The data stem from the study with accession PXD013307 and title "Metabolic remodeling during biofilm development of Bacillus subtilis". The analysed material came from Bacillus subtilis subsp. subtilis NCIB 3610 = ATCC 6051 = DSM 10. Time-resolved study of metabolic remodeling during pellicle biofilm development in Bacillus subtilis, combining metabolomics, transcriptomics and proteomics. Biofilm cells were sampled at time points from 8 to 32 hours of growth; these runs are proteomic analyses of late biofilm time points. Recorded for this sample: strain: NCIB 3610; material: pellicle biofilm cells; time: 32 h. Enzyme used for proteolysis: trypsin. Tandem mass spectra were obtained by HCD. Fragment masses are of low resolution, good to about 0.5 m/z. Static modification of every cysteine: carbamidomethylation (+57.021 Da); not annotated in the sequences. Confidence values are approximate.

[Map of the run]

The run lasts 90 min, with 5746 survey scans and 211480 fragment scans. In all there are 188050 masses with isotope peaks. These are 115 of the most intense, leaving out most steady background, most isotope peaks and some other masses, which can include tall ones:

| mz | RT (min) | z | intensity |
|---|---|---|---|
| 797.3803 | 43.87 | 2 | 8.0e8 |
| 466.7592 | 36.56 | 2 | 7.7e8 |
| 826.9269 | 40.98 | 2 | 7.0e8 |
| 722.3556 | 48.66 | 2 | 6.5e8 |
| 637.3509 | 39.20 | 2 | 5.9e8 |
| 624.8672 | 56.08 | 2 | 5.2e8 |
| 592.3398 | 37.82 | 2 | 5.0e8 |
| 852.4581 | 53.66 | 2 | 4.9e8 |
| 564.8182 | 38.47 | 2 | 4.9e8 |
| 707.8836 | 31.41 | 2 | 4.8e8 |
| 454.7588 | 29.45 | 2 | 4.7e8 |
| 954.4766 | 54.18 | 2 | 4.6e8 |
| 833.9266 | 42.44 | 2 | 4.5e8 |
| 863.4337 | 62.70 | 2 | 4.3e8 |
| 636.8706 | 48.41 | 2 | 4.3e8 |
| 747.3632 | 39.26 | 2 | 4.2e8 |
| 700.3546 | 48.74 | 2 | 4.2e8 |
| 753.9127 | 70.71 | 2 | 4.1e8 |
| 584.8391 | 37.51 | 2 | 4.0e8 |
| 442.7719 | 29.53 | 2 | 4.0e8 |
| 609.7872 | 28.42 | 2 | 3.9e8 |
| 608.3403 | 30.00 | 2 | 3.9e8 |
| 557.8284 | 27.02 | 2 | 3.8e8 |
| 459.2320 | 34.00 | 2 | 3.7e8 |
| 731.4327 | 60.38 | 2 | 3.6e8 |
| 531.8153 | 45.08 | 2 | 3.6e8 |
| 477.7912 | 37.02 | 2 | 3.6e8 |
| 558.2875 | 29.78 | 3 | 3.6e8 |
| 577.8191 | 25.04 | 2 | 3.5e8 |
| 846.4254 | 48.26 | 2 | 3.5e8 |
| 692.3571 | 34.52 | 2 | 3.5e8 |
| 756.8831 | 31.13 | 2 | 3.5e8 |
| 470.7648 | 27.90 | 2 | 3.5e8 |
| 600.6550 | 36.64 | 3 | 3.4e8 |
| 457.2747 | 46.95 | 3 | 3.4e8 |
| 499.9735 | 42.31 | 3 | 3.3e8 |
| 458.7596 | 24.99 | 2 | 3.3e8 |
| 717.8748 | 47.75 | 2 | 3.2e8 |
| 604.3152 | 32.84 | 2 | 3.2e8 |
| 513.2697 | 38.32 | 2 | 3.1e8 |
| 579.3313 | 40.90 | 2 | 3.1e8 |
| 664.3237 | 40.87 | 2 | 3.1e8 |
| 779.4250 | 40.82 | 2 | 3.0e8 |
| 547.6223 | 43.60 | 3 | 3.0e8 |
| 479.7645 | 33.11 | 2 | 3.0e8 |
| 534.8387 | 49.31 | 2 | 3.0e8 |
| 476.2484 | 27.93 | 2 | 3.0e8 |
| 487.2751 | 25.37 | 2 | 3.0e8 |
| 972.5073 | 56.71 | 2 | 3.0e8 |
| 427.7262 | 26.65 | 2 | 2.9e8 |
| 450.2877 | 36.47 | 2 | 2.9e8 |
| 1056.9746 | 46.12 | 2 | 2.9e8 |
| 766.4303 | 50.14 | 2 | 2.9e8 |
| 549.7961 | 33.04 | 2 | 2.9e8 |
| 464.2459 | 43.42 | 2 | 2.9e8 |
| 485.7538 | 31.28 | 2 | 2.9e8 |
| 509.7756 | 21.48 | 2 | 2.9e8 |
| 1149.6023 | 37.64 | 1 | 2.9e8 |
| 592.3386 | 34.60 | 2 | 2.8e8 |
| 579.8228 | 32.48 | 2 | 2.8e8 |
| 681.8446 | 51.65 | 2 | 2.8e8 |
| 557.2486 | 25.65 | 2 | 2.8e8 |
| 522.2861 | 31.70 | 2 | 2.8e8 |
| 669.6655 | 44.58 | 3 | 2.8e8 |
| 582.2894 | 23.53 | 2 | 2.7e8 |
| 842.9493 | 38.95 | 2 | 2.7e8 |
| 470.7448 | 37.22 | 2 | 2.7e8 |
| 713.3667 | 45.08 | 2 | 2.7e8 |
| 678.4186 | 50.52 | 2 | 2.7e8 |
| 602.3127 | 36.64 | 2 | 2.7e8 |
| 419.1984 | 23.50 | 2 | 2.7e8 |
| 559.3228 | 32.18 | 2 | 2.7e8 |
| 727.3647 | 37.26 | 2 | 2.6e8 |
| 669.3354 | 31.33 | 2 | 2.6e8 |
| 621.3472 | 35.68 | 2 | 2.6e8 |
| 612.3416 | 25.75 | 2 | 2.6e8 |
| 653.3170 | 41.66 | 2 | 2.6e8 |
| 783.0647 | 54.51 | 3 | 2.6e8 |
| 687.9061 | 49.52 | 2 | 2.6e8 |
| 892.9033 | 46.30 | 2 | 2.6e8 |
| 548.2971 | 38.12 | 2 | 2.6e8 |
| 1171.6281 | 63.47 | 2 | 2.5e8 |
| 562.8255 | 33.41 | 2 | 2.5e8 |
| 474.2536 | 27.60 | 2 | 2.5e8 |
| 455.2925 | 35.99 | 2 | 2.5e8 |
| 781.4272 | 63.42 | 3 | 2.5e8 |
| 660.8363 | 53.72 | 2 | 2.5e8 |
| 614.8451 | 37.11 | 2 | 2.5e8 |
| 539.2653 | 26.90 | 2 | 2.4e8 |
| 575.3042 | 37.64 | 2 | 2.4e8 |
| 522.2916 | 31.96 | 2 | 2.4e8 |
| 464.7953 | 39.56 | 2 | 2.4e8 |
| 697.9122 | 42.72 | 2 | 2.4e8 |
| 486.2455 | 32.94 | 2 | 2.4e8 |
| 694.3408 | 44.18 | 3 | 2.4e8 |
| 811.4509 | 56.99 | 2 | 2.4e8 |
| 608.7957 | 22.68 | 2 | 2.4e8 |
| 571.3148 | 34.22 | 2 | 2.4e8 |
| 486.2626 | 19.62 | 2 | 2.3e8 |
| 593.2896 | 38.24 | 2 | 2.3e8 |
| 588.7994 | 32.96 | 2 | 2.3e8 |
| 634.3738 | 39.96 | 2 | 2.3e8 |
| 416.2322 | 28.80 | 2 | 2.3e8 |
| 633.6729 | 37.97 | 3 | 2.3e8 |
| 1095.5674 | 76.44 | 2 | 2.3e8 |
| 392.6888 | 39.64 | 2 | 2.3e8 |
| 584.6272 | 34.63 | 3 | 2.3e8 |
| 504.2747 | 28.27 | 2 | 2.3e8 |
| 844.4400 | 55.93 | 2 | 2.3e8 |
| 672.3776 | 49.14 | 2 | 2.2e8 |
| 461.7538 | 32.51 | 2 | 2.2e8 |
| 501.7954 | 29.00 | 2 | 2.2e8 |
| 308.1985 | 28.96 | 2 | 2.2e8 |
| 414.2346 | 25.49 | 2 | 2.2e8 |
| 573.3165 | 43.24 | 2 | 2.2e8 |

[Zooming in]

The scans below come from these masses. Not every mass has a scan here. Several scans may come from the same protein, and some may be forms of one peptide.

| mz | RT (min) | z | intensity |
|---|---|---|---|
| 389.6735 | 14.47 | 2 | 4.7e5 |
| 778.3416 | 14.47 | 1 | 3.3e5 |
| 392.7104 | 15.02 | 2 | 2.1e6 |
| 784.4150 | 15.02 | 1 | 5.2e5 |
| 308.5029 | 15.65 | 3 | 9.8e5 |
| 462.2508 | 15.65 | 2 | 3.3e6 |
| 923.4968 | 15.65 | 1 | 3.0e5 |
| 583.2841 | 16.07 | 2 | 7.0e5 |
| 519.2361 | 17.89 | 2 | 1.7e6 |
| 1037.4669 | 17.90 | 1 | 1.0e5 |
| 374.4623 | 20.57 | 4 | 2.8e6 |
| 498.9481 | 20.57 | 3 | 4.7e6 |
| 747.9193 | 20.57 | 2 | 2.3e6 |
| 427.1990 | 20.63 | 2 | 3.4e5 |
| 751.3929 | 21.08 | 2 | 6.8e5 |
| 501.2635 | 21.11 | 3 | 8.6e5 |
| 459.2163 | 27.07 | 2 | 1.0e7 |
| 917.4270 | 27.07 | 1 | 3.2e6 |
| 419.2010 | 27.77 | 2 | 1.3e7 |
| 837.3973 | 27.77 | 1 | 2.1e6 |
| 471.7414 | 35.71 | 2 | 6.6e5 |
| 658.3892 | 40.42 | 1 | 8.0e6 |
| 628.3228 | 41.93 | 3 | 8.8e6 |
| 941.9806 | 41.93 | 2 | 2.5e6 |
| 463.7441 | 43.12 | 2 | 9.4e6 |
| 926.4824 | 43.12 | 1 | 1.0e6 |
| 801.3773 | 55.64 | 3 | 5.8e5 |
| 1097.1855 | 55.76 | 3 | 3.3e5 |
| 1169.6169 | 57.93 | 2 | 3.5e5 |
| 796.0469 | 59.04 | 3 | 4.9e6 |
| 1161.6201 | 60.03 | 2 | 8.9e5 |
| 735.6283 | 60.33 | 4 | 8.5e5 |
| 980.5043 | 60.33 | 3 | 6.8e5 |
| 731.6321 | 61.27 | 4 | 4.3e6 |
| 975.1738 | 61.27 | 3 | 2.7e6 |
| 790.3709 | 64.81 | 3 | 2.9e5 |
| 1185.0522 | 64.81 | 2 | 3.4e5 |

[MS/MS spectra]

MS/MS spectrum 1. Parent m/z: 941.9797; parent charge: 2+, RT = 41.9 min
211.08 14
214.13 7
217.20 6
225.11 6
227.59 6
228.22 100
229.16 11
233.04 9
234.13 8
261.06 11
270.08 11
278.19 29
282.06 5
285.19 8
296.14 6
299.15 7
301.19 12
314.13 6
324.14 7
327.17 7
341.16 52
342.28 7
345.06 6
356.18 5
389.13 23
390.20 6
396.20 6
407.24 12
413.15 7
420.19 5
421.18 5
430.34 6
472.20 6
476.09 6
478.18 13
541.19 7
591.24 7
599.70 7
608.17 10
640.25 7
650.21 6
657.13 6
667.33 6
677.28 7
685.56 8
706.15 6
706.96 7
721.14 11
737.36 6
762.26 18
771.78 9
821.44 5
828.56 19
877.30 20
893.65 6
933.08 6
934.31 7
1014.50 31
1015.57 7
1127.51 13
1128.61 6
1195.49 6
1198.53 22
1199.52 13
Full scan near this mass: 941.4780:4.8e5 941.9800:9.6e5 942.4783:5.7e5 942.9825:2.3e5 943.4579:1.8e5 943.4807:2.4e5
Best hit: VQLMGGVALHDGNIAEMK (99%)
Protein: Protein translocase subunit SecA (secA, P28366)
Interpreted peaks: 211.08 = b2-17 | 228.22 = b2 | 261.06 = y2-17 | 278.19 = y2 | 324.14 = b3-17 | 341.16 = b3 | 389.13 = y3-18 | 407.24 = y3 | 472.20 = b4 | 478.18 = y4 | 591.24 = y5 | 667.33 = b7-18 | 762.26 = y7 | 771.78 = y15(2+) | 828.56 = y16(2+) | 877.30 = y8 | 933.08 = precursor-18(2+) | 1014.50 = y9 | 1015.57 = y9 isotope | 1127.51 = y10 | 1128.61 = y10 isotope | 1198.53 = y11 | 1199.52 = y11 isotope

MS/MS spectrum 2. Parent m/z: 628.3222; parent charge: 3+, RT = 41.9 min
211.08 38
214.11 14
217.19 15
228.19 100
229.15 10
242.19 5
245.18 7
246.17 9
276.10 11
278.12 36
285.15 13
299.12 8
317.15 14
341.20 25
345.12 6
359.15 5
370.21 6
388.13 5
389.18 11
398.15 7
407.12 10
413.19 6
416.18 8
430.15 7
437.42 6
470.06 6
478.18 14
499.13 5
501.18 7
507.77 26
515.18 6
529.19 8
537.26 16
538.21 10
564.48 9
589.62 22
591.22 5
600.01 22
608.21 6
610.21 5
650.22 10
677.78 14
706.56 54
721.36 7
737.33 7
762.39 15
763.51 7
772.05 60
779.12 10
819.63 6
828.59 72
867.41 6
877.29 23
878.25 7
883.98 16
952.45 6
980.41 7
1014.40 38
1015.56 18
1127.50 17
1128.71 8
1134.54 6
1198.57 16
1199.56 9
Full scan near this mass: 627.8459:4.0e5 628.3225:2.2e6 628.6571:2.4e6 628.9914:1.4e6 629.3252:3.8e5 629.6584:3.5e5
Same neutral mass as scan 1, at another charge and at about the same time. The peaks in common include that scan's y4, y7, y8, y9, y10, y11, y15(2+) and y16(2+).
Best hit: VQLMGGVALHDGNIAEMK (99%)
Protein: Protein translocase subunit SecA (secA, P28366)
Interpreted peaks: 211.08 = b2-17 | 228.19 = b2 | 278.12 = y2 | 341.20 = b3 | 389.18 = y3-18 | 407.12 = y3 | 478.18 = y4 | 507.77 = y9(2+) | 529.19 = b5 | 564.48 = y10(2+) | 600.01 = y11(2+) | 677.78 = y13(2+) | 706.56 = y14(2+) | 762.39 = y7 | 763.51 = y7 isotope | 772.05 = y15(2+) | 828.59 = y16(2+) | 877.29 = y8 | 878.25 = y8 isotope | 1014.40 = y9 | 1015.56 = y9 isotope | 1127.50 = y10 | 1198.57 = y11 | 1199.56 = y11 isotope

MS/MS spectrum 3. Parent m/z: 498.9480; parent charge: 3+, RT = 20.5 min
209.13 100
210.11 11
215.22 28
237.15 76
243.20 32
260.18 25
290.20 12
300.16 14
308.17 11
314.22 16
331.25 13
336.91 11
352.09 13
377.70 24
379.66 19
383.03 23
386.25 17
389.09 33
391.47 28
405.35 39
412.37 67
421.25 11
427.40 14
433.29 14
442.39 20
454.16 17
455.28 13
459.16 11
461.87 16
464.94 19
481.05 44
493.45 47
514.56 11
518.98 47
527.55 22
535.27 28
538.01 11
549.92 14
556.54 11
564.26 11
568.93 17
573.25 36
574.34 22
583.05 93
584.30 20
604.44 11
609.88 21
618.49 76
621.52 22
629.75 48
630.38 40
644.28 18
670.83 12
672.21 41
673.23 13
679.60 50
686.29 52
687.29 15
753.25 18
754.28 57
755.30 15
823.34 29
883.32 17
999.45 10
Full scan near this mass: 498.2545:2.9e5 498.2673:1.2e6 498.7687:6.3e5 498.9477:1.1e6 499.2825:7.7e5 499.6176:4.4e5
Best hit: HVALNHHINQALK (99%)
Protein: Protein translocase subunit SecA (secA, P28366)
Interpreted peaks: 209.13 = a2 | 237.15 = b2 | 260.18 = y2 | 308.17 = b3 | 331.25 = y3 | 336.91 = b6(2+) | 389.09 = b10(3+) | 405.35 = b7(2+) | 412.37 = y7(2+) | 421.25 = b4 | 459.16 = y4 | 461.87 = b8(2+) | 481.05 = y8(2+) | 518.98 = b9(2+) | 535.27 = b5 | 538.01 = y9(2+) | 573.25 = y5 | 583.05 = b10(2+) | 618.49 = b11(2+) | 629.75 = y11(2+) | 672.21 = b6 | 673.23 = b6 isotope | 679.60 = y12(2+) | 686.29 = y6 | 687.29 = y6 isotope | 823.34 = y7

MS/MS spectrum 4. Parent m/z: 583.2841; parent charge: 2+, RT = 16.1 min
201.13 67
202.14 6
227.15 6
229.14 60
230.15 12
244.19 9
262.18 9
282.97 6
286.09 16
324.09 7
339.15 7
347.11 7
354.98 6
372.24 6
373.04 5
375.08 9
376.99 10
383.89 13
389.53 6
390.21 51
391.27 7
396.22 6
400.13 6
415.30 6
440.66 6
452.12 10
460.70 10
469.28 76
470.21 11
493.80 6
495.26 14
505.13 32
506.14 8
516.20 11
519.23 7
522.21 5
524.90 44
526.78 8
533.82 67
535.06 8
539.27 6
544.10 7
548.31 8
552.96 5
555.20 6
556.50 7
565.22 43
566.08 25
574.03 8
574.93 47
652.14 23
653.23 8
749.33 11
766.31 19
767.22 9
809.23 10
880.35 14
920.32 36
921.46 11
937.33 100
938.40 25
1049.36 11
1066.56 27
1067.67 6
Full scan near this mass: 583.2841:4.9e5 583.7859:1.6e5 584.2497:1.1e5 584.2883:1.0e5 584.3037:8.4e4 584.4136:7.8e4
Best hit: VEGNNFDSRK (99%)
Protein: Protein translocase subunit SecA (secA, P28366)
Interpreted peaks: 201.13 = a2 | 229.14 = b2 | 286.09 = b3 | 383.89 = y6(2+) | 390.21 = y3 | 391.27 = y3 isotope | 400.13 = b4 | 440.66 = y7(2+) | 469.28 = y8(2+) | 505.13 = y4 | 506.14 = y4 isotope | 533.82 = y9(2+) | 574.03 = precursor-18(2+) | 652.14 = y5 | 653.23 = y5 isotope | 749.33 = y6-17 | 766.31 = y6 | 767.22 = y6 isotope | 880.35 = y7 | 920.32 = y8-17 | 921.46 = y8-17 isotope | 937.33 = y8 | 938.40 = y8 isotope | 1049.36 = y9-17 | 1066.56 = y9 | 1067.67 = y9 isotope

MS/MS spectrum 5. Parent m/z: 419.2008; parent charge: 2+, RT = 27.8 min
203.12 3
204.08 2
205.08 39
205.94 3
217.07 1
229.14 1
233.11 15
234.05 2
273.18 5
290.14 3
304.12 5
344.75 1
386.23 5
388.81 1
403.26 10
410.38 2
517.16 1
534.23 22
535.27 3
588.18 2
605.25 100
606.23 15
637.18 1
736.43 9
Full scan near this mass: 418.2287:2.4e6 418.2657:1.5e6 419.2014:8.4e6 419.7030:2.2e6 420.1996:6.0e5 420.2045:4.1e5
Best hit: TMAMLDR (99%)
Protein: Protein translocase subunit SecA (secA, P28366)
Interpreted peaks: 205.08 = a2 | 233.11 = b2 | 273.18 = y2-17 | 290.14 = y2 | 304.12 = b3 | 386.23 = y3-17 | 403.26 = y3 | 534.23 = y4 | 535.27 = y4 isotope | 588.18 = y5-17 | 605.25 = y5 | 606.23 = y5 isotope | 736.43 = y6

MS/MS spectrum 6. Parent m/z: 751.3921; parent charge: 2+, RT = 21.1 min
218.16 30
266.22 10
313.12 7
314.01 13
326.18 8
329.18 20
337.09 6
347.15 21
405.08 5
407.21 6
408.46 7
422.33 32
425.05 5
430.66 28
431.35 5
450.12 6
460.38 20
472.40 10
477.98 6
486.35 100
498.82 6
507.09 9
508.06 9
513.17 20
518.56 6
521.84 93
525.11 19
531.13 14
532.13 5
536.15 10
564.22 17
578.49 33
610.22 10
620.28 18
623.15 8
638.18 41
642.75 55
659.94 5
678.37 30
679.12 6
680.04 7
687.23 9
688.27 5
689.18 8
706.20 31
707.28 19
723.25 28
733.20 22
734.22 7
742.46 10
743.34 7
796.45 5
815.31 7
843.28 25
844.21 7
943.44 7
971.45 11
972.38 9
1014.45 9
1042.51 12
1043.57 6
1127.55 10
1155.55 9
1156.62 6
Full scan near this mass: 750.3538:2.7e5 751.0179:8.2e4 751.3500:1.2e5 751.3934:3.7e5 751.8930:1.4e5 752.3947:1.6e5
Best hit: RYSEGLHQAIEAK (99%)
Protein: Protein translocase subunit SecA (secA, P28366)
Interpreted peaks: 218.16 = y2 | 329.18 = y3-18 | 347.15 = y3 | 407.21 = b3 | 422.33 = b7(2+) | 460.38 = y4 | 486.35 = b8(2+) | 521.84 = b9(2+) | 531.13 = y5 | 532.13 = y5 isotope | 536.15 = b4 | 578.49 = b10(2+) | 642.75 = b11(2+) | 678.37 = b12(2+) or a6 | 689.18 = b6-17 | 706.20 = b6 | 742.46 = precursor-18(2+) | 796.45 = y7 | 815.31 = a7 | 843.28 = b7 | 844.21 = b7 isotope | 943.44 = a8 | 971.45 = b8 | 1014.45 = a9 | 1042.51 = b9 | 1043.57 = b9 isotope | 1127.55 = a10 | 1155.55 = b10 | 1156.62 = b10 isotope

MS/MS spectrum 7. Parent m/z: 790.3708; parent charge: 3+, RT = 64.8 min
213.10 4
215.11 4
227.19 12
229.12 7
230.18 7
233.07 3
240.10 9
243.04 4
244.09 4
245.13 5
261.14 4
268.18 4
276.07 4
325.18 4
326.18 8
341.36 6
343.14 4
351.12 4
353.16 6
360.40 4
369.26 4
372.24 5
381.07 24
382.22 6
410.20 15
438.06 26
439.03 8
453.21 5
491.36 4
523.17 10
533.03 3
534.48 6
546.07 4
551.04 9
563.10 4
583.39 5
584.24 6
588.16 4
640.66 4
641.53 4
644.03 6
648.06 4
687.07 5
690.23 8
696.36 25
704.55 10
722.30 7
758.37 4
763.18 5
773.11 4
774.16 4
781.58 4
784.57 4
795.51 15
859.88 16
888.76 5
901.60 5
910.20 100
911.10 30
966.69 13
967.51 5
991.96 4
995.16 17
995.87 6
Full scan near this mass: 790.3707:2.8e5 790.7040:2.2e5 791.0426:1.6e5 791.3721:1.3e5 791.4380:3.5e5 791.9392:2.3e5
Best hit: [Gln->pyro-Glu]-QGDPGITQFYLSMEDELMRR (98%)
Protein: Protein translocase subunit SecA (secA, P28366)
Interpreted peaks: 381.07 = b4 | 382.22 = b4 isotope | 410.20 = y6(2+) or a5 | 438.06 = b5 | 439.03 = b5 isotope | 523.17 = a6 | 551.04 = b6 | 696.36 = y17(3+) | 704.55 = y5 | 795.51 = y12(2+) | 859.88 = y13(2+) | 910.20 = y14(2+) | 966.69 = y15(2+) | 995.16 = y16(2+)

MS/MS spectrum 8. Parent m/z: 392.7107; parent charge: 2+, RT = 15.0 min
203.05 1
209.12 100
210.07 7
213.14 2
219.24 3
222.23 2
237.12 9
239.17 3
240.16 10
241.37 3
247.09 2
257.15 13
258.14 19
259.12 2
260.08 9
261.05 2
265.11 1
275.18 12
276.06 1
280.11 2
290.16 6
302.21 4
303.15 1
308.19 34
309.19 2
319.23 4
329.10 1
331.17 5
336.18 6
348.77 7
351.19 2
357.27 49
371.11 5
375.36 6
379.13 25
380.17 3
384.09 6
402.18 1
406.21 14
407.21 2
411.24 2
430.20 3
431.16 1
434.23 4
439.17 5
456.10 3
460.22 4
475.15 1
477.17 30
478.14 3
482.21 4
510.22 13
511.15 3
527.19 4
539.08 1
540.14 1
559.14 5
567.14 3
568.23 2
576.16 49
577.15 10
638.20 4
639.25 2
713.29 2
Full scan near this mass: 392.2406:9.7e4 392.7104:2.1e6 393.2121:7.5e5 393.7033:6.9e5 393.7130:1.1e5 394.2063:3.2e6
Best hit: AHVAMQK (99%)
Protein: Protein translocase subunit SecA (secA, P28366)
Interpreted peaks: 209.12 = b2 | 257.15 = y2-18 | 258.14 = y2-17 | 275.18 = y2 | 290.16 = b3-18 | 308.19 = b3 | 351.19 = a4 | 357.27 = y6(2+) | 379.13 = b4 | 380.17 = b4 isotope | 406.21 = y3 | 407.21 = y3 isotope | 460.22 = y4-17 | 477.17 = y4 | 478.14 = y4 isotope | 482.21 = a5 | 510.22 = b5 | 511.15 = b5 isotope | 576.16 = y5 | 577.15 = y5 isotope | 638.20 = b6 | 639.25 = b6 isotope

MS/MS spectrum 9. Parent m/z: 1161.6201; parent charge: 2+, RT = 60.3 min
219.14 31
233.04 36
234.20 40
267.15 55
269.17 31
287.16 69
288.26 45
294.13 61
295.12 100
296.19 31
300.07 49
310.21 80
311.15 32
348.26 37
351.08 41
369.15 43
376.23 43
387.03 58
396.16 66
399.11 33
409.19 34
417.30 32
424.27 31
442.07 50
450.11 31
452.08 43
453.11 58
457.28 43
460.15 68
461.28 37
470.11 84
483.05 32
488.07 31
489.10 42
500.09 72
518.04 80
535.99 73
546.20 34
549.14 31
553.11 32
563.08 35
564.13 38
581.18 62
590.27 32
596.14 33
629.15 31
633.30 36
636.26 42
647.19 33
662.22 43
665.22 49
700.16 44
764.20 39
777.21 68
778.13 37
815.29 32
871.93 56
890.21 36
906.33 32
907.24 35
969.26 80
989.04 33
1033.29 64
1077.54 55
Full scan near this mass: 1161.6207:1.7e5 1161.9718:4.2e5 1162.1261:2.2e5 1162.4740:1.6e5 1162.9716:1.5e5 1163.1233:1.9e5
Best hit: YMTGQPVLVGTVAVETSELISK (90%)
Protein: Protein translocase subunit SecA (secA, P28366)
Interpreted peaks: 234.20 = y2 | 267.15 = a2 | 295.12 = b2 | 396.16 = b3 | 453.11 = b4 | 460.15 = y4 | 581.18 = b5 | 777.21 = b7 or y7 | 890.21 = b8 | 906.33 = y8

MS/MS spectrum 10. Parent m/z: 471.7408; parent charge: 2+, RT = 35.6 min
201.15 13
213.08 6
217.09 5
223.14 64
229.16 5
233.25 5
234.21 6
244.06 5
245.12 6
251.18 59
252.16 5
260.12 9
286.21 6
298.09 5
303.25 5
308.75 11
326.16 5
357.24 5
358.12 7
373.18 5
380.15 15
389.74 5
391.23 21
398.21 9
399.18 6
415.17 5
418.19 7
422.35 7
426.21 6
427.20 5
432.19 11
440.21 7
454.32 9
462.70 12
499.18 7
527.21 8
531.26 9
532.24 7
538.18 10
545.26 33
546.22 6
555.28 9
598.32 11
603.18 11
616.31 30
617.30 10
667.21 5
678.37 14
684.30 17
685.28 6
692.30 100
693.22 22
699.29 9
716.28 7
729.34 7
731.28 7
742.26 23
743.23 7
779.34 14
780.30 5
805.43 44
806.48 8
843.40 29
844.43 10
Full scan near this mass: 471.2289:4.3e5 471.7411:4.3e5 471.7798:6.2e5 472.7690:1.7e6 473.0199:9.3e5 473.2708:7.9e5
Best hit: VTGM[Oxidation]FPFK (90%)
Protein: Protein translocase subunit SecA (secA, P28366)
Interpreted peaks: 201.15 = b2 | 373.18 = y3-18 | 391.23 = y3 | 462.70 = precursor-18(2+) | 538.18 = y4 | 742.26 = y6 | 743.23 = y6 isotope | 843.40 = y7 | 844.43 = y7 isotope

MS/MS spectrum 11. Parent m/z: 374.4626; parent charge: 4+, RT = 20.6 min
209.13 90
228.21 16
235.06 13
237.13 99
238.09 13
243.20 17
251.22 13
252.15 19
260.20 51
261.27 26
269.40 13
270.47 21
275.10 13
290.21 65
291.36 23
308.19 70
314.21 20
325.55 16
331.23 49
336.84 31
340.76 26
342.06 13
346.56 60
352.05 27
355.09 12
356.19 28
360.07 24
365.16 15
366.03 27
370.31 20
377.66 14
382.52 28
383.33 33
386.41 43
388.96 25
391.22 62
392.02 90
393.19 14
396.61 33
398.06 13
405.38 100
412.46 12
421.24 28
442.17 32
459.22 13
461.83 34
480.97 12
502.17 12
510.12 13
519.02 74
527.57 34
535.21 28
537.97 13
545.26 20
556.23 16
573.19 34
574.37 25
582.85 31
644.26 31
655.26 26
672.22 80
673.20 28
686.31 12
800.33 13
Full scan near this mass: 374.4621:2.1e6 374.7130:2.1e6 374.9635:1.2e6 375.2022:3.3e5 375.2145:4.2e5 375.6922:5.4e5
The same neutral mass as scan 3, at another charge and at about the same time. The peaks in common include that scan's b10(2+), y2, y3, y4, y5, y7(2+), y8(2+) and y9(2+).
Best hit: HVALNHHINQALK (99%)
Protein: Protein translocase subunit SecA (secA, P28366)
Interpreted peaks: 209.13 = a2 | 237.13 = b2 | 243.20 = y2-17 | 260.20 = y2 | 308.19 = b3 | 314.21 = y3-17 | 331.23 = y3 | 336.84 = b6(2+) | 405.38 = b7(2+) | 412.46 = y7(2+) | 421.24 = b4 | 459.22 = y4 | 461.83 = b8(2+) | 480.97 = y8(2+) | 519.02 = b9(2+) | 535.21 = b5 | 537.97 = y9(2+) | 573.19 = y5 | 582.85 = b10(2+)

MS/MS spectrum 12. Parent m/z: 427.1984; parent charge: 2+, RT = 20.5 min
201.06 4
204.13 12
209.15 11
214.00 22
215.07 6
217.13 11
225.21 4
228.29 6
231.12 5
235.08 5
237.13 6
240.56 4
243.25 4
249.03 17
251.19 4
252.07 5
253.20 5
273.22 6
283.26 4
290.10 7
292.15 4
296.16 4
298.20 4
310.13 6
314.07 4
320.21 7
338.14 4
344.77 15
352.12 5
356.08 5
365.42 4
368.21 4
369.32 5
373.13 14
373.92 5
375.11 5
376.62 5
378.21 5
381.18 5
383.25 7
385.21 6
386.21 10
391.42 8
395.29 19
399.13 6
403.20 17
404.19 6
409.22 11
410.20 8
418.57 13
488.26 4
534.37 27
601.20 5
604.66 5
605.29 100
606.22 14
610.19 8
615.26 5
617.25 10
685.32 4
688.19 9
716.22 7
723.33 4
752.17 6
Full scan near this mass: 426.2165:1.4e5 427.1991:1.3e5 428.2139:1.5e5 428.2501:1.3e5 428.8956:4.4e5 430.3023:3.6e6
Against scan 5, this peptide measures about 16.00 Da heavier. Shared peaks include scan 5's y2, y3, y4 and y5. Moved by the same mass: scan 5's b2 to 249.03.
Best hit: TM[Oxidation]AMLDR (99%)
Protein: Protein translocase subunit SecA (secA, P28366)
Interpreted peaks: 231.12 = b2-18 | 249.03 = b2 | 290.10 = y2 | 292.15 = a3 | 385.21 = y3-18 | 386.21 = y3-17 | 403.20 = y3 | 404.19 = y3 isotope | 534.37 = y4 | 605.29 = y5 | 606.22 = y5 isotope

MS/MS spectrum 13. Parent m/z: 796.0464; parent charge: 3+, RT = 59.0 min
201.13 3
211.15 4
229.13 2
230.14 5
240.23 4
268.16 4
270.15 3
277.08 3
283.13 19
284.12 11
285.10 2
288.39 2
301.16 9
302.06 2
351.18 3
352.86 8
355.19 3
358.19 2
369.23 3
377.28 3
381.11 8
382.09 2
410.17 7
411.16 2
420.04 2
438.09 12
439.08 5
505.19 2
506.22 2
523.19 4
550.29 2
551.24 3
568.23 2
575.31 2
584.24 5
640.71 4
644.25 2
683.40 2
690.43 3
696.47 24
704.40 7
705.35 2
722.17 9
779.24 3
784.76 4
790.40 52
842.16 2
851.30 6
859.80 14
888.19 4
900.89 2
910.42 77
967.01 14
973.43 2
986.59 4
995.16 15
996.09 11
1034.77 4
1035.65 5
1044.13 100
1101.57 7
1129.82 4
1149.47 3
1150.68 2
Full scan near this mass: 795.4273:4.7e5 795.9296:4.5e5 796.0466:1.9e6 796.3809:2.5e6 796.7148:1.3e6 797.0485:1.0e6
Against scan 7, this peptide measures about 17.03 Da heavier. Recurring here: scan 7's y5, y13(2+), y14(2+), y16(2+) and y17(3+). Shifted by that mass: scan 7's b6 to 568.23.
Best hit: QGDPGITQFYLSMEDELMRR (99%)
Protein: Protein translocase subunit SecA (secA, P28366)
Interpreted peaks: 283.13 = b3-18 | 301.16 = b3 | 352.86 = y5(2+) | 381.11 = b4-17 | 382.09 = b4-17 isotope | 438.09 = b5-17 | 439.08 = b5-17 isotope | 550.29 = b6-18 | 551.24 = b6-17 | 568.23 = b6 | 575.31 = y4 | 696.47 = y17(3+) | 704.40 = y5 | 705.35 = y5 isotope | 722.17 = y11(2+) | 790.40 = precursor-18(3+) | 859.80 = y13(2+) | 910.42 = y14(2+) | 995.16 = y16(2+) | 1129.82 = y19(2+) | 1149.47 = y9-17

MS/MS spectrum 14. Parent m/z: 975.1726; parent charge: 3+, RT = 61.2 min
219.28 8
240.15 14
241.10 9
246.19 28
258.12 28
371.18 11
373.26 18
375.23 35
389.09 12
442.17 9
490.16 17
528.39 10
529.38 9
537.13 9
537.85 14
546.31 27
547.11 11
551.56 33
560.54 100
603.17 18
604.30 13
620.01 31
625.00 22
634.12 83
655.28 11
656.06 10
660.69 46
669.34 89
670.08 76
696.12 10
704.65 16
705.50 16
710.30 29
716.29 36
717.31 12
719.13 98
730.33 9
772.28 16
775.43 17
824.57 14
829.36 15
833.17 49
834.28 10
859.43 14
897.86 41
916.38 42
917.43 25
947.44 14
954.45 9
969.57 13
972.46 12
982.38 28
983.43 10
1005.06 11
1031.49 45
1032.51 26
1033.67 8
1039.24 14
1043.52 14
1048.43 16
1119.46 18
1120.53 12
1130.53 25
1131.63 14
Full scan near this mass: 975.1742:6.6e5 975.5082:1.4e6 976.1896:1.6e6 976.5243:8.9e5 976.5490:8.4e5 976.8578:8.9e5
Best hit: EQMVQRPLHFAVIDEVDSILIDEAR (99%)
Protein: Protein translocase subunit SecA (secA, P28366)
Interpreted peaks: 246.19 = y2 | 258.12 = b2 | 375.23 = y3 | 389.09 = b3 | 490.16 = y4 | 560.54 = b9(2+) | 603.17 = y5 | 634.12 = b10(2+) | 669.34 = b11(2+) | 670.08 = b17(3+) | 716.29 = y6 | 717.31 = y6 isotope | 719.13 = b12(2+) | 772.28 = b6 | 775.43 = b13(2+) | 829.36 = y7 or y15(2+) | 833.17 = b14(2+) | 897.86 = b15(2+) | 916.38 = y8 | 917.43 = y8 isotope | 947.44 = b16(2+) | 982.38 = b8 | 983.43 = b8 isotope | 1031.49 = y9 | 1032.51 = y9 isotope | 1048.43 = b18(2+) | 1119.46 = b9 | 1120.53 = b9 isotope | 1130.53 = y10 | 1131.63 = y10 isotope

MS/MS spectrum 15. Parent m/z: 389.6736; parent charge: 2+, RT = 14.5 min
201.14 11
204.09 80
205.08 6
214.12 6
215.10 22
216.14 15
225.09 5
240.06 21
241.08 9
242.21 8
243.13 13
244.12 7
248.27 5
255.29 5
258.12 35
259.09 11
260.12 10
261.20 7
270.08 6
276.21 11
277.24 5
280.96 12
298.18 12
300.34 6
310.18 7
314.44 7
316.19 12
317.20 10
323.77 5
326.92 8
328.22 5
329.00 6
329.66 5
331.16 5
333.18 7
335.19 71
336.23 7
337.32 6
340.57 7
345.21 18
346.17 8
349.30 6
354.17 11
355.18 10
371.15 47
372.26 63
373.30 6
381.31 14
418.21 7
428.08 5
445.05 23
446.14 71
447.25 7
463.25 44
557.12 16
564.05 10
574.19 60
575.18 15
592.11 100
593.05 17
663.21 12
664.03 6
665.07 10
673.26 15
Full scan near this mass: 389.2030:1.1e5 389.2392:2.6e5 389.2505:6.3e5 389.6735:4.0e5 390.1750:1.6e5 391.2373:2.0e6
Best hit: DAEQMGK (99%)
Protein: Protein translocase subunit SecA (secA, P28366)
Interpreted peaks: 204.09 = y2 | 316.19 = b3 | 335.19 = y3 | 463.25 = y4 | 557.12 = b5-18 | 592.11 = y5 | 593.05 = y5 isotope | 663.21 = y6 | 664.03 = y6 isotope

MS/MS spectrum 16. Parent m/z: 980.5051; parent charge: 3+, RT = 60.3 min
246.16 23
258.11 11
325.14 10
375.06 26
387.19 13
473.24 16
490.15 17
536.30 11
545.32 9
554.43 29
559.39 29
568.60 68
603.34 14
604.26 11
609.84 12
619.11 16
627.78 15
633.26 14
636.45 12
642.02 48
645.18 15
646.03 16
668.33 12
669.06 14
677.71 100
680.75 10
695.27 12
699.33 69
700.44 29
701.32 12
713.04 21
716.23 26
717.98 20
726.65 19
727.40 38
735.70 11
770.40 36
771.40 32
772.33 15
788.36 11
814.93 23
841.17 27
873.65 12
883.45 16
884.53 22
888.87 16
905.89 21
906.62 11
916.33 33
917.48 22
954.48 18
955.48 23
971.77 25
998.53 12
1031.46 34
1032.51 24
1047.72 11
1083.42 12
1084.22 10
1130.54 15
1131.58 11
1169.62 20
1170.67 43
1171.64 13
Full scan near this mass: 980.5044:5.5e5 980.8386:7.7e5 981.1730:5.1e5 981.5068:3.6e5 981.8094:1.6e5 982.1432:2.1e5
Relative to scan 14, the neutral mass is about 16.00 Da heavier. Shared peaks include scan 14's y2, y3, y4, y5, y6, y8, y9 and y10. Moved by the same mass, divided by the ion's charge: that scan's b6 to 788.36, b8 to 998.53, b9(2+) to 568.60, b10(2+) to 642.02, b11(2+) to 677.71.
Best hit: EQM[Oxidation]VQRPLHFAVIDEVDSILIDEAR (99%)
Protein: Protein translocase subunit SecA (secA, P28366)
Interpreted peaks: 246.16 = y2 | 258.11 = b2 | 375.06 = y3 | 490.15 = y4 | 568.60 = b9(2+) | 603.34 = y5 | 642.02 = b10(2+) | 677.71 = b11(2+) | 716.23 = y6 | 717.98 = b12-18(2+) or y19(3+) | 726.65 = b12(2+) | 770.40 = y20(3+) or b6-18 | 788.36 = b6 | 841.17 = b14(2+) | 916.33 = y8 | 917.48 = y8 isotope | 971.77 = y17(2+) | 998.53 = b8 | 1031.46 = y9 | 1032.51 = y9 isotope | 1130.54 = y10 | 1131.58 = y10 isotope

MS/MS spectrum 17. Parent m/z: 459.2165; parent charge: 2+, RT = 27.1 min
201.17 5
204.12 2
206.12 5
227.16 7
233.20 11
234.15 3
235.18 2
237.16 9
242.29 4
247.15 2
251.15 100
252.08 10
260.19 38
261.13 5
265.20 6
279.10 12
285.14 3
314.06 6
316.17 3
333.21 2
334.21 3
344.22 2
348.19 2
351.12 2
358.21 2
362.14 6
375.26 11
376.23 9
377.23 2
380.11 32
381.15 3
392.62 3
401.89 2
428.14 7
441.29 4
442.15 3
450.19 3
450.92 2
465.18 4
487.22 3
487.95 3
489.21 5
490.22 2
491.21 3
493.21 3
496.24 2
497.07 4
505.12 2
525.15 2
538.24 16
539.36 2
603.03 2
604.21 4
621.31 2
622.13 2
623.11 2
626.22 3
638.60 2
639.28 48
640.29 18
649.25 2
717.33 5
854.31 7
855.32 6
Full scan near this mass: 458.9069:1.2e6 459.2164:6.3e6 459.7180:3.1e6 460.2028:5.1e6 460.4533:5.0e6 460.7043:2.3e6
Best hit: DYTYDIK (99%)
Protein: Protein translocase subunit SecA (secA, P28366)
Interpreted peaks: 251.15 = a2 | 260.19 = y2 | 279.10 = b2 | 358.21 = y3-17 | 362.14 = b3-18 | 375.26 = y3 | 380.11 = b3 | 381.15 = b3 isotope | 538.24 = y4 | 539.36 = y4 isotope | 621.31 = y5-18 | 639.28 = y5 | 640.29 = y5 isotope

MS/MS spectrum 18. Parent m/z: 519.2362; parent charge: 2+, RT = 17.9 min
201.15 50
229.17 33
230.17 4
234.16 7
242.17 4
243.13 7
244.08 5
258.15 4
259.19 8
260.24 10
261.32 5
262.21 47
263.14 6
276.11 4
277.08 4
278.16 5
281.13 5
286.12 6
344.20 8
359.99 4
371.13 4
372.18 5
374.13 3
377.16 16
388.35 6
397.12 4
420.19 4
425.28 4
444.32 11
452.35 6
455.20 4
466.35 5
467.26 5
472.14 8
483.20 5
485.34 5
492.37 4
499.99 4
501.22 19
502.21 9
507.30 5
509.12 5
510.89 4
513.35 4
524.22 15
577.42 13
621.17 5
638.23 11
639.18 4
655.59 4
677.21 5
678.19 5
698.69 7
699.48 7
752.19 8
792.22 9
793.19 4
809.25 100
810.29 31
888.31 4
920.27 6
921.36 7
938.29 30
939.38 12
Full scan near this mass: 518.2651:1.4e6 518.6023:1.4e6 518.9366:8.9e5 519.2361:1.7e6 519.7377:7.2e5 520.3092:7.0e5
Compared with scan 4, this peptide measures about 128.10 Da lighter. Recurring here: that scan's b2 and b3. Shifted by that mass: that scan's y3 to 262.21 (y2 here), y4 to 377.16 (y3 here), y5 to 524.22 (y4 here), y6 to 638.23 (y5 here), y7 to 752.19 (y6 here).
Best hit: VEGNNFDSR (99%)
Protein: Protein translocase subunit SecA (secA, P28366)
Interpreted peaks: 201.15 = a2 | 229.17 = b2 | 258.15 = a3 | 262.21 = y2 | 286.12 = b3 | 377.16 = y3 | 524.22 = y4 | 621.17 = y5-17 | 638.23 = y5 | 639.18 = y5 isotope | 752.19 = y6 | 792.22 = y7-17 | 793.19 = y7-17 isotope | 809.25 = y7 | 810.29 = y7 isotope | 920.27 = y8-18 | 921.36 = y8-17 | 938.29 = y8 | 939.38 = y8 isotope

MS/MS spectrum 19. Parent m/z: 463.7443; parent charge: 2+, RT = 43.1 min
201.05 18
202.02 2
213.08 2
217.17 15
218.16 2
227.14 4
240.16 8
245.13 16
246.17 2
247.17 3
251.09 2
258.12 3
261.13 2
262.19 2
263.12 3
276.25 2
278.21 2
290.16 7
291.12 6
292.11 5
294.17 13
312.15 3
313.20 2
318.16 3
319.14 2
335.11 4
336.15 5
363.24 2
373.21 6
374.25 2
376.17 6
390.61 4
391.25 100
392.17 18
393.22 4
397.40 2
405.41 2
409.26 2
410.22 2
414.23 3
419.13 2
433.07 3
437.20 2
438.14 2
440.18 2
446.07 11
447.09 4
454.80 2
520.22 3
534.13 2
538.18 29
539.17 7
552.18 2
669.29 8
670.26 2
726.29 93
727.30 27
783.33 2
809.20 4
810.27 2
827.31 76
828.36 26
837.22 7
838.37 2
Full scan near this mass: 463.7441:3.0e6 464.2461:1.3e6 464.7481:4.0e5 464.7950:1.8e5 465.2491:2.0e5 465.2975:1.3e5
Against scan 10, this peptide measures about 15.99 Da lighter. The peaks in common include scan 10's b2, y3 and y4. Shifted by that mass: that scan's y6 to 726.29, y7 to 827.31.
Best hit: VTGMFPFK (99%)
Protein: Protein translocase subunit SecA (secA, P28366)
Interpreted peaks: 201.05 = b2 | 240.16 = b3-18 | 258.12 = b3 | 294.17 = y2 | 335.11 = y5(2+) | 373.21 = y3-18 | 374.25 = y3-18 isotope | 391.25 = y3 | 392.17 = y3 isotope | 414.23 = y7(2+) | 520.22 = y4-18 | 538.18 = y4 | 539.17 = y4 isotope | 669.29 = y5 | 670.26 = y5 isotope | 726.29 = y6 | 727.30 = y6 isotope | 827.31 = y7 | 828.36 = y7 isotope

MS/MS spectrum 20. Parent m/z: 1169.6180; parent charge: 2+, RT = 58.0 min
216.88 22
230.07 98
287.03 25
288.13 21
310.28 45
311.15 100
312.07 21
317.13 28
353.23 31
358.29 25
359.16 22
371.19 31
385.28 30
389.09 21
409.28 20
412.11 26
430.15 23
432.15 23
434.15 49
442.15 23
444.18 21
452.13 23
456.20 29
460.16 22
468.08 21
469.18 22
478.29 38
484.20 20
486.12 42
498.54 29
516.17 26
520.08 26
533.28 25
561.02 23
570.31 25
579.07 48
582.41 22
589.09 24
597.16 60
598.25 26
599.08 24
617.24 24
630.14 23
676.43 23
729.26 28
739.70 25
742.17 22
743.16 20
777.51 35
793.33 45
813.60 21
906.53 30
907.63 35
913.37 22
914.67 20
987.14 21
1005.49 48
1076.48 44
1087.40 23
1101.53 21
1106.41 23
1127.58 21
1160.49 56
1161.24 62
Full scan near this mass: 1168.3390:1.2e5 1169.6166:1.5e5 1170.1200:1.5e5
Compared with scan 9, this peptide measures about 16.00 Da heavier. Shared peaks include scan 9's y4. Shifted by that mass: that scan's b2 to 311.15, b3 to 412.11, b4 to 469.18, b5 to 597.16.
Best hit: YM[Oxidation]TGQPVLVGTVAVETSELISK (99%)
Protein: Protein translocase subunit SecA (secA, P28366)
Interpreted peaks: 311.15 = b2 | 412.11 = b3 | 460.16 = y4 | 469.18 = b4 | 597.16 = b5 | 598.25 = b5 isotope | 676.43 = y6 | 777.51 = y7 | 793.33 = b7 | 906.53 = y8 or b8 | 1005.49 = y9 or b9 | 1076.48 = y10 | 1160.49 = precursor-18(2+)

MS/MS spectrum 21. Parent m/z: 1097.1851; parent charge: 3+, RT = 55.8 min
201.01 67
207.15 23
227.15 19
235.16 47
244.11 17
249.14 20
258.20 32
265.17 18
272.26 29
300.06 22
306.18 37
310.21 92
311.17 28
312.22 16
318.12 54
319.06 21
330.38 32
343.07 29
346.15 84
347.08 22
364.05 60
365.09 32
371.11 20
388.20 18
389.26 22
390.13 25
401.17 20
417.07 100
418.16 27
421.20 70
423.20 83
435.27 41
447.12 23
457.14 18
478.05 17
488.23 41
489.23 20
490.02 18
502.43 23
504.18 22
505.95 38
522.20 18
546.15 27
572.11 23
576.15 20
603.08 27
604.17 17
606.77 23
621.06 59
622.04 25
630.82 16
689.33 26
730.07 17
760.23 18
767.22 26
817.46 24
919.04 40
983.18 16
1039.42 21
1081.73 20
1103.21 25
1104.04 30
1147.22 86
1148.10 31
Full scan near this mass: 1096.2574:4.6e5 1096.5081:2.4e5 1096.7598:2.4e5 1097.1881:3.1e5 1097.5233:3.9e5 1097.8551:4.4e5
Best hit: EAYAADITYSTNNELGFDYLRDNMVLYK (90%)
Protein: Protein translocase subunit SecA (secA, P28366)
Interpreted peaks: 201.01 = b2 | 310.21 = y2 | 346.15 = b3-18 | 364.05 = b3 | 417.07 = b4-18 | 418.16 = b4-18 isotope | 423.20 = y3 | 435.27 = b4 | 488.23 = b5-18 | 504.18 = y4-18 | 522.20 = y4 | 603.08 = b6-18 | 621.06 = b6 | 622.04 = b6 isotope | 767.22 = y6 | 817.46 = y13(2+) or b8-18 | 1103.21 = y18(2+)

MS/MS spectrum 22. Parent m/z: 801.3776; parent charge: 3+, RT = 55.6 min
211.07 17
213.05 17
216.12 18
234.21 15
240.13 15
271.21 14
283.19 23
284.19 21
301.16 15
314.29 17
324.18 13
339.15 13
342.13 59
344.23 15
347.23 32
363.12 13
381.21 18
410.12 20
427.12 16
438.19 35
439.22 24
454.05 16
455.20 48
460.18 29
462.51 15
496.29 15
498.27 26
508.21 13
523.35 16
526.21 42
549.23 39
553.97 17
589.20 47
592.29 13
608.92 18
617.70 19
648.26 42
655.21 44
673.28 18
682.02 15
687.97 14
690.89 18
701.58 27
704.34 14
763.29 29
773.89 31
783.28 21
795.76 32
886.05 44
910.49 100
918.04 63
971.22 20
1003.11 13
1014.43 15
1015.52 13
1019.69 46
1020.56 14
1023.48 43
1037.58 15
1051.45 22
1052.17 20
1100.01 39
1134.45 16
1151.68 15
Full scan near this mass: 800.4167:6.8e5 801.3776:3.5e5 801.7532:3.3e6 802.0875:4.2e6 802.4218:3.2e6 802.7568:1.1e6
Against scan 13, this peptide measures about 15.99 Da heavier. Recurring here: that scan's b3 and y5. Shifted by that mass, divided by the ion's charge: scan 13's y14(2+) to 918.04, y16(2+) to 1003.11, y17(3+) to 701.58.
Best hit: QGDPGITQFYLSM[Oxidation]EDELMRR (75%); or QGDPGITQFYLSMEDELM[Oxidation]RR (10%)
The site of the modification is ambiguous.
Protein: Protein translocase subunit SecA (secA, P28366)
Interpreted peaks, assuming the first: 283.19 = b3-18 | 301.16 = b3 | 314.29 = y2-17 | 381.21 = b4-17 | 438.19 = b5-17 | 455.20 = b5 | 648.26 = y10(2+) | 701.58 = y17(3+) | 704.34 = y5 | 795.76 = precursor-18(3+) | 918.04 = y14(2+) | 971.22 = b17(2+) | 1003.11 = y16(2+) | 1051.45 = y17(2+)

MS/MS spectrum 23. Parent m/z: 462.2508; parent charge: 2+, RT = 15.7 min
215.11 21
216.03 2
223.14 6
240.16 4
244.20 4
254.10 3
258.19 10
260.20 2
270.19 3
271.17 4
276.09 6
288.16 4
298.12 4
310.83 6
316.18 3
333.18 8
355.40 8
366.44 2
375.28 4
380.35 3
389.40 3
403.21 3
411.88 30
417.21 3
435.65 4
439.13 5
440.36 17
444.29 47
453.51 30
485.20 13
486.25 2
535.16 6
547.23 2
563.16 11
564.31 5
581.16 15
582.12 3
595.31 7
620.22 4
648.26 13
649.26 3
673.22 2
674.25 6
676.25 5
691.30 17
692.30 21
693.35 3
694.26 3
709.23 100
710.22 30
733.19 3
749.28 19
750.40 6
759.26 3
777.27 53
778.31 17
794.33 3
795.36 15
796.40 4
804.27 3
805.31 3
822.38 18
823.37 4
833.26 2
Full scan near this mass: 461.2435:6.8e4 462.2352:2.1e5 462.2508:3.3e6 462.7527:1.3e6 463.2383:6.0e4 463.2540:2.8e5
Best hit: TLNRYEK (99%)
Protein: Protein translocase subunit SecA (secA, P28366)
Interpreted peaks: 215.11 = b2 | 276.09 = y2 | 355.40 = y5(2+) | 411.88 = y6(2+) | 439.13 = y3 | 453.51 = precursor-18(2+) | 485.20 = b4 | 486.25 = b4 isotope | 595.31 = y4 | 648.26 = b5 | 649.26 = b5 isotope | 691.30 = y5-18 | 692.30 = y5-17 | 693.35 = y5-17 isotope | 709.23 = y5 | 710.22 = y5 isotope | 749.28 = a6 | 759.26 = b6-18 | 777.27 = b6 | 778.31 = b6 isotope | 822.38 = y6 | 823.37 = y6 isotope

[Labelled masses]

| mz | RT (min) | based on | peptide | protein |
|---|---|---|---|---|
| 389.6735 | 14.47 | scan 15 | DAEQMGK | secA |
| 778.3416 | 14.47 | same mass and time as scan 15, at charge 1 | DAEQMGK | secA |
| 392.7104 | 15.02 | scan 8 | AHVAMQK | secA |
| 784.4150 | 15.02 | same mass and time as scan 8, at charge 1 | AHVAMQK | secA |
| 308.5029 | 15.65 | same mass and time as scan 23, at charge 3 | TLNRYEK | secA |
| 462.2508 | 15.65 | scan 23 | TLNRYEK | secA |
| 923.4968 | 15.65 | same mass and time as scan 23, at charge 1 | TLNRYEK | secA |
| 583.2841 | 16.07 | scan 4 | VEGNNFDSRK | secA |
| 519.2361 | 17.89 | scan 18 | VEGNNFDSR | secA |
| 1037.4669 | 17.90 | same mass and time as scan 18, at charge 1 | VEGNNFDSR | secA |
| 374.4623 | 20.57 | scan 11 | HVALNHHINQALK | secA |
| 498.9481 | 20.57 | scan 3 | HVALNHHINQALK | secA |
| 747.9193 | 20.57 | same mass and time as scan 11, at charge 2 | HVALNHHINQALK | secA |
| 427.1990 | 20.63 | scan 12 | TM[Oxidation]AMLDR | secA |
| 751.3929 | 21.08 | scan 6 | RYSEGLHQAIEAK | secA |
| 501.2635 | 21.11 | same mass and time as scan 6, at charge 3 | RYSEGLHQAIEAK | secA |
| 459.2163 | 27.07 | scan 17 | DYTYDIK | secA |
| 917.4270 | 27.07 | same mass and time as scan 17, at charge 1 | DYTYDIK | secA |
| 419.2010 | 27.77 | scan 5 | TMAMLDR | secA |
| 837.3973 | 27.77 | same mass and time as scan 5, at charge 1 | TMAMLDR | secA |
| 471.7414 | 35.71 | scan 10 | VTGM[Oxidation]FPFK | secA |
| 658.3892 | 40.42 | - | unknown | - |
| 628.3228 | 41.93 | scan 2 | VQLMGGVALHDGNIAEMK | secA |
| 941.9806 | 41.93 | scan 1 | VQLMGGVALHDGNIAEMK | secA |
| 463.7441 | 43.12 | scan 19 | VTGMFPFK | secA |
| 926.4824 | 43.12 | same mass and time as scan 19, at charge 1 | VTGMFPFK | secA |
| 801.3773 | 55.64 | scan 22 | QGDPGITQFYLSM[Oxidation]EDELMRR (site uncertain) | secA |
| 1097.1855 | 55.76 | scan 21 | EAYAADITYSTNNELGFDYLRDNMVLYK | secA |
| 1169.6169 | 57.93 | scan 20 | YM[Oxidation]TGQPVLVGTVAVETSELISK | secA |
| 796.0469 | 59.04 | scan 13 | QGDPGITQFYLSMEDELMRR | secA |
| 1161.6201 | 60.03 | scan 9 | YMTGQPVLVGTVAVETSELISK | secA |
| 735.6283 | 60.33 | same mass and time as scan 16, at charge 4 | EQM[Oxidation]VQRPLHFAVIDEVDSILIDEAR | secA |
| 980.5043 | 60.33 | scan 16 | EQM[Oxidation]VQRPLHFAVIDEVDSILIDEAR | secA |
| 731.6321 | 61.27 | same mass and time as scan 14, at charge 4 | EQMVQRPLHFAVIDEVDSILIDEAR | secA |
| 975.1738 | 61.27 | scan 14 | EQMVQRPLHFAVIDEVDSILIDEAR | secA |
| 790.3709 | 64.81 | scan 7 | [Gln->pyro-Glu]-QGDPGITQFYLSMEDELMRR | secA |
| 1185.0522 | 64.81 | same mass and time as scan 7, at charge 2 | [Gln->pyro-Glu]-QGDPGITQFYLSMEDELMRR | secA |

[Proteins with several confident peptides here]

- Scans 1, 2, 3, 4, 5, 6, 7, 8, 9, 10, 11, 12, 13, 14, 15, 16, 17, 18, 19, 20, 21, 22 and 23: 15 peptides of Protein translocase subunit SecA (secA, P28366). These scans cover residues 15-21, 76-101, 137-143, 166-218, 249-255, 283-302, 328-340, 426-447, 529-548, 554-560 and 585-594 of its 841 residues.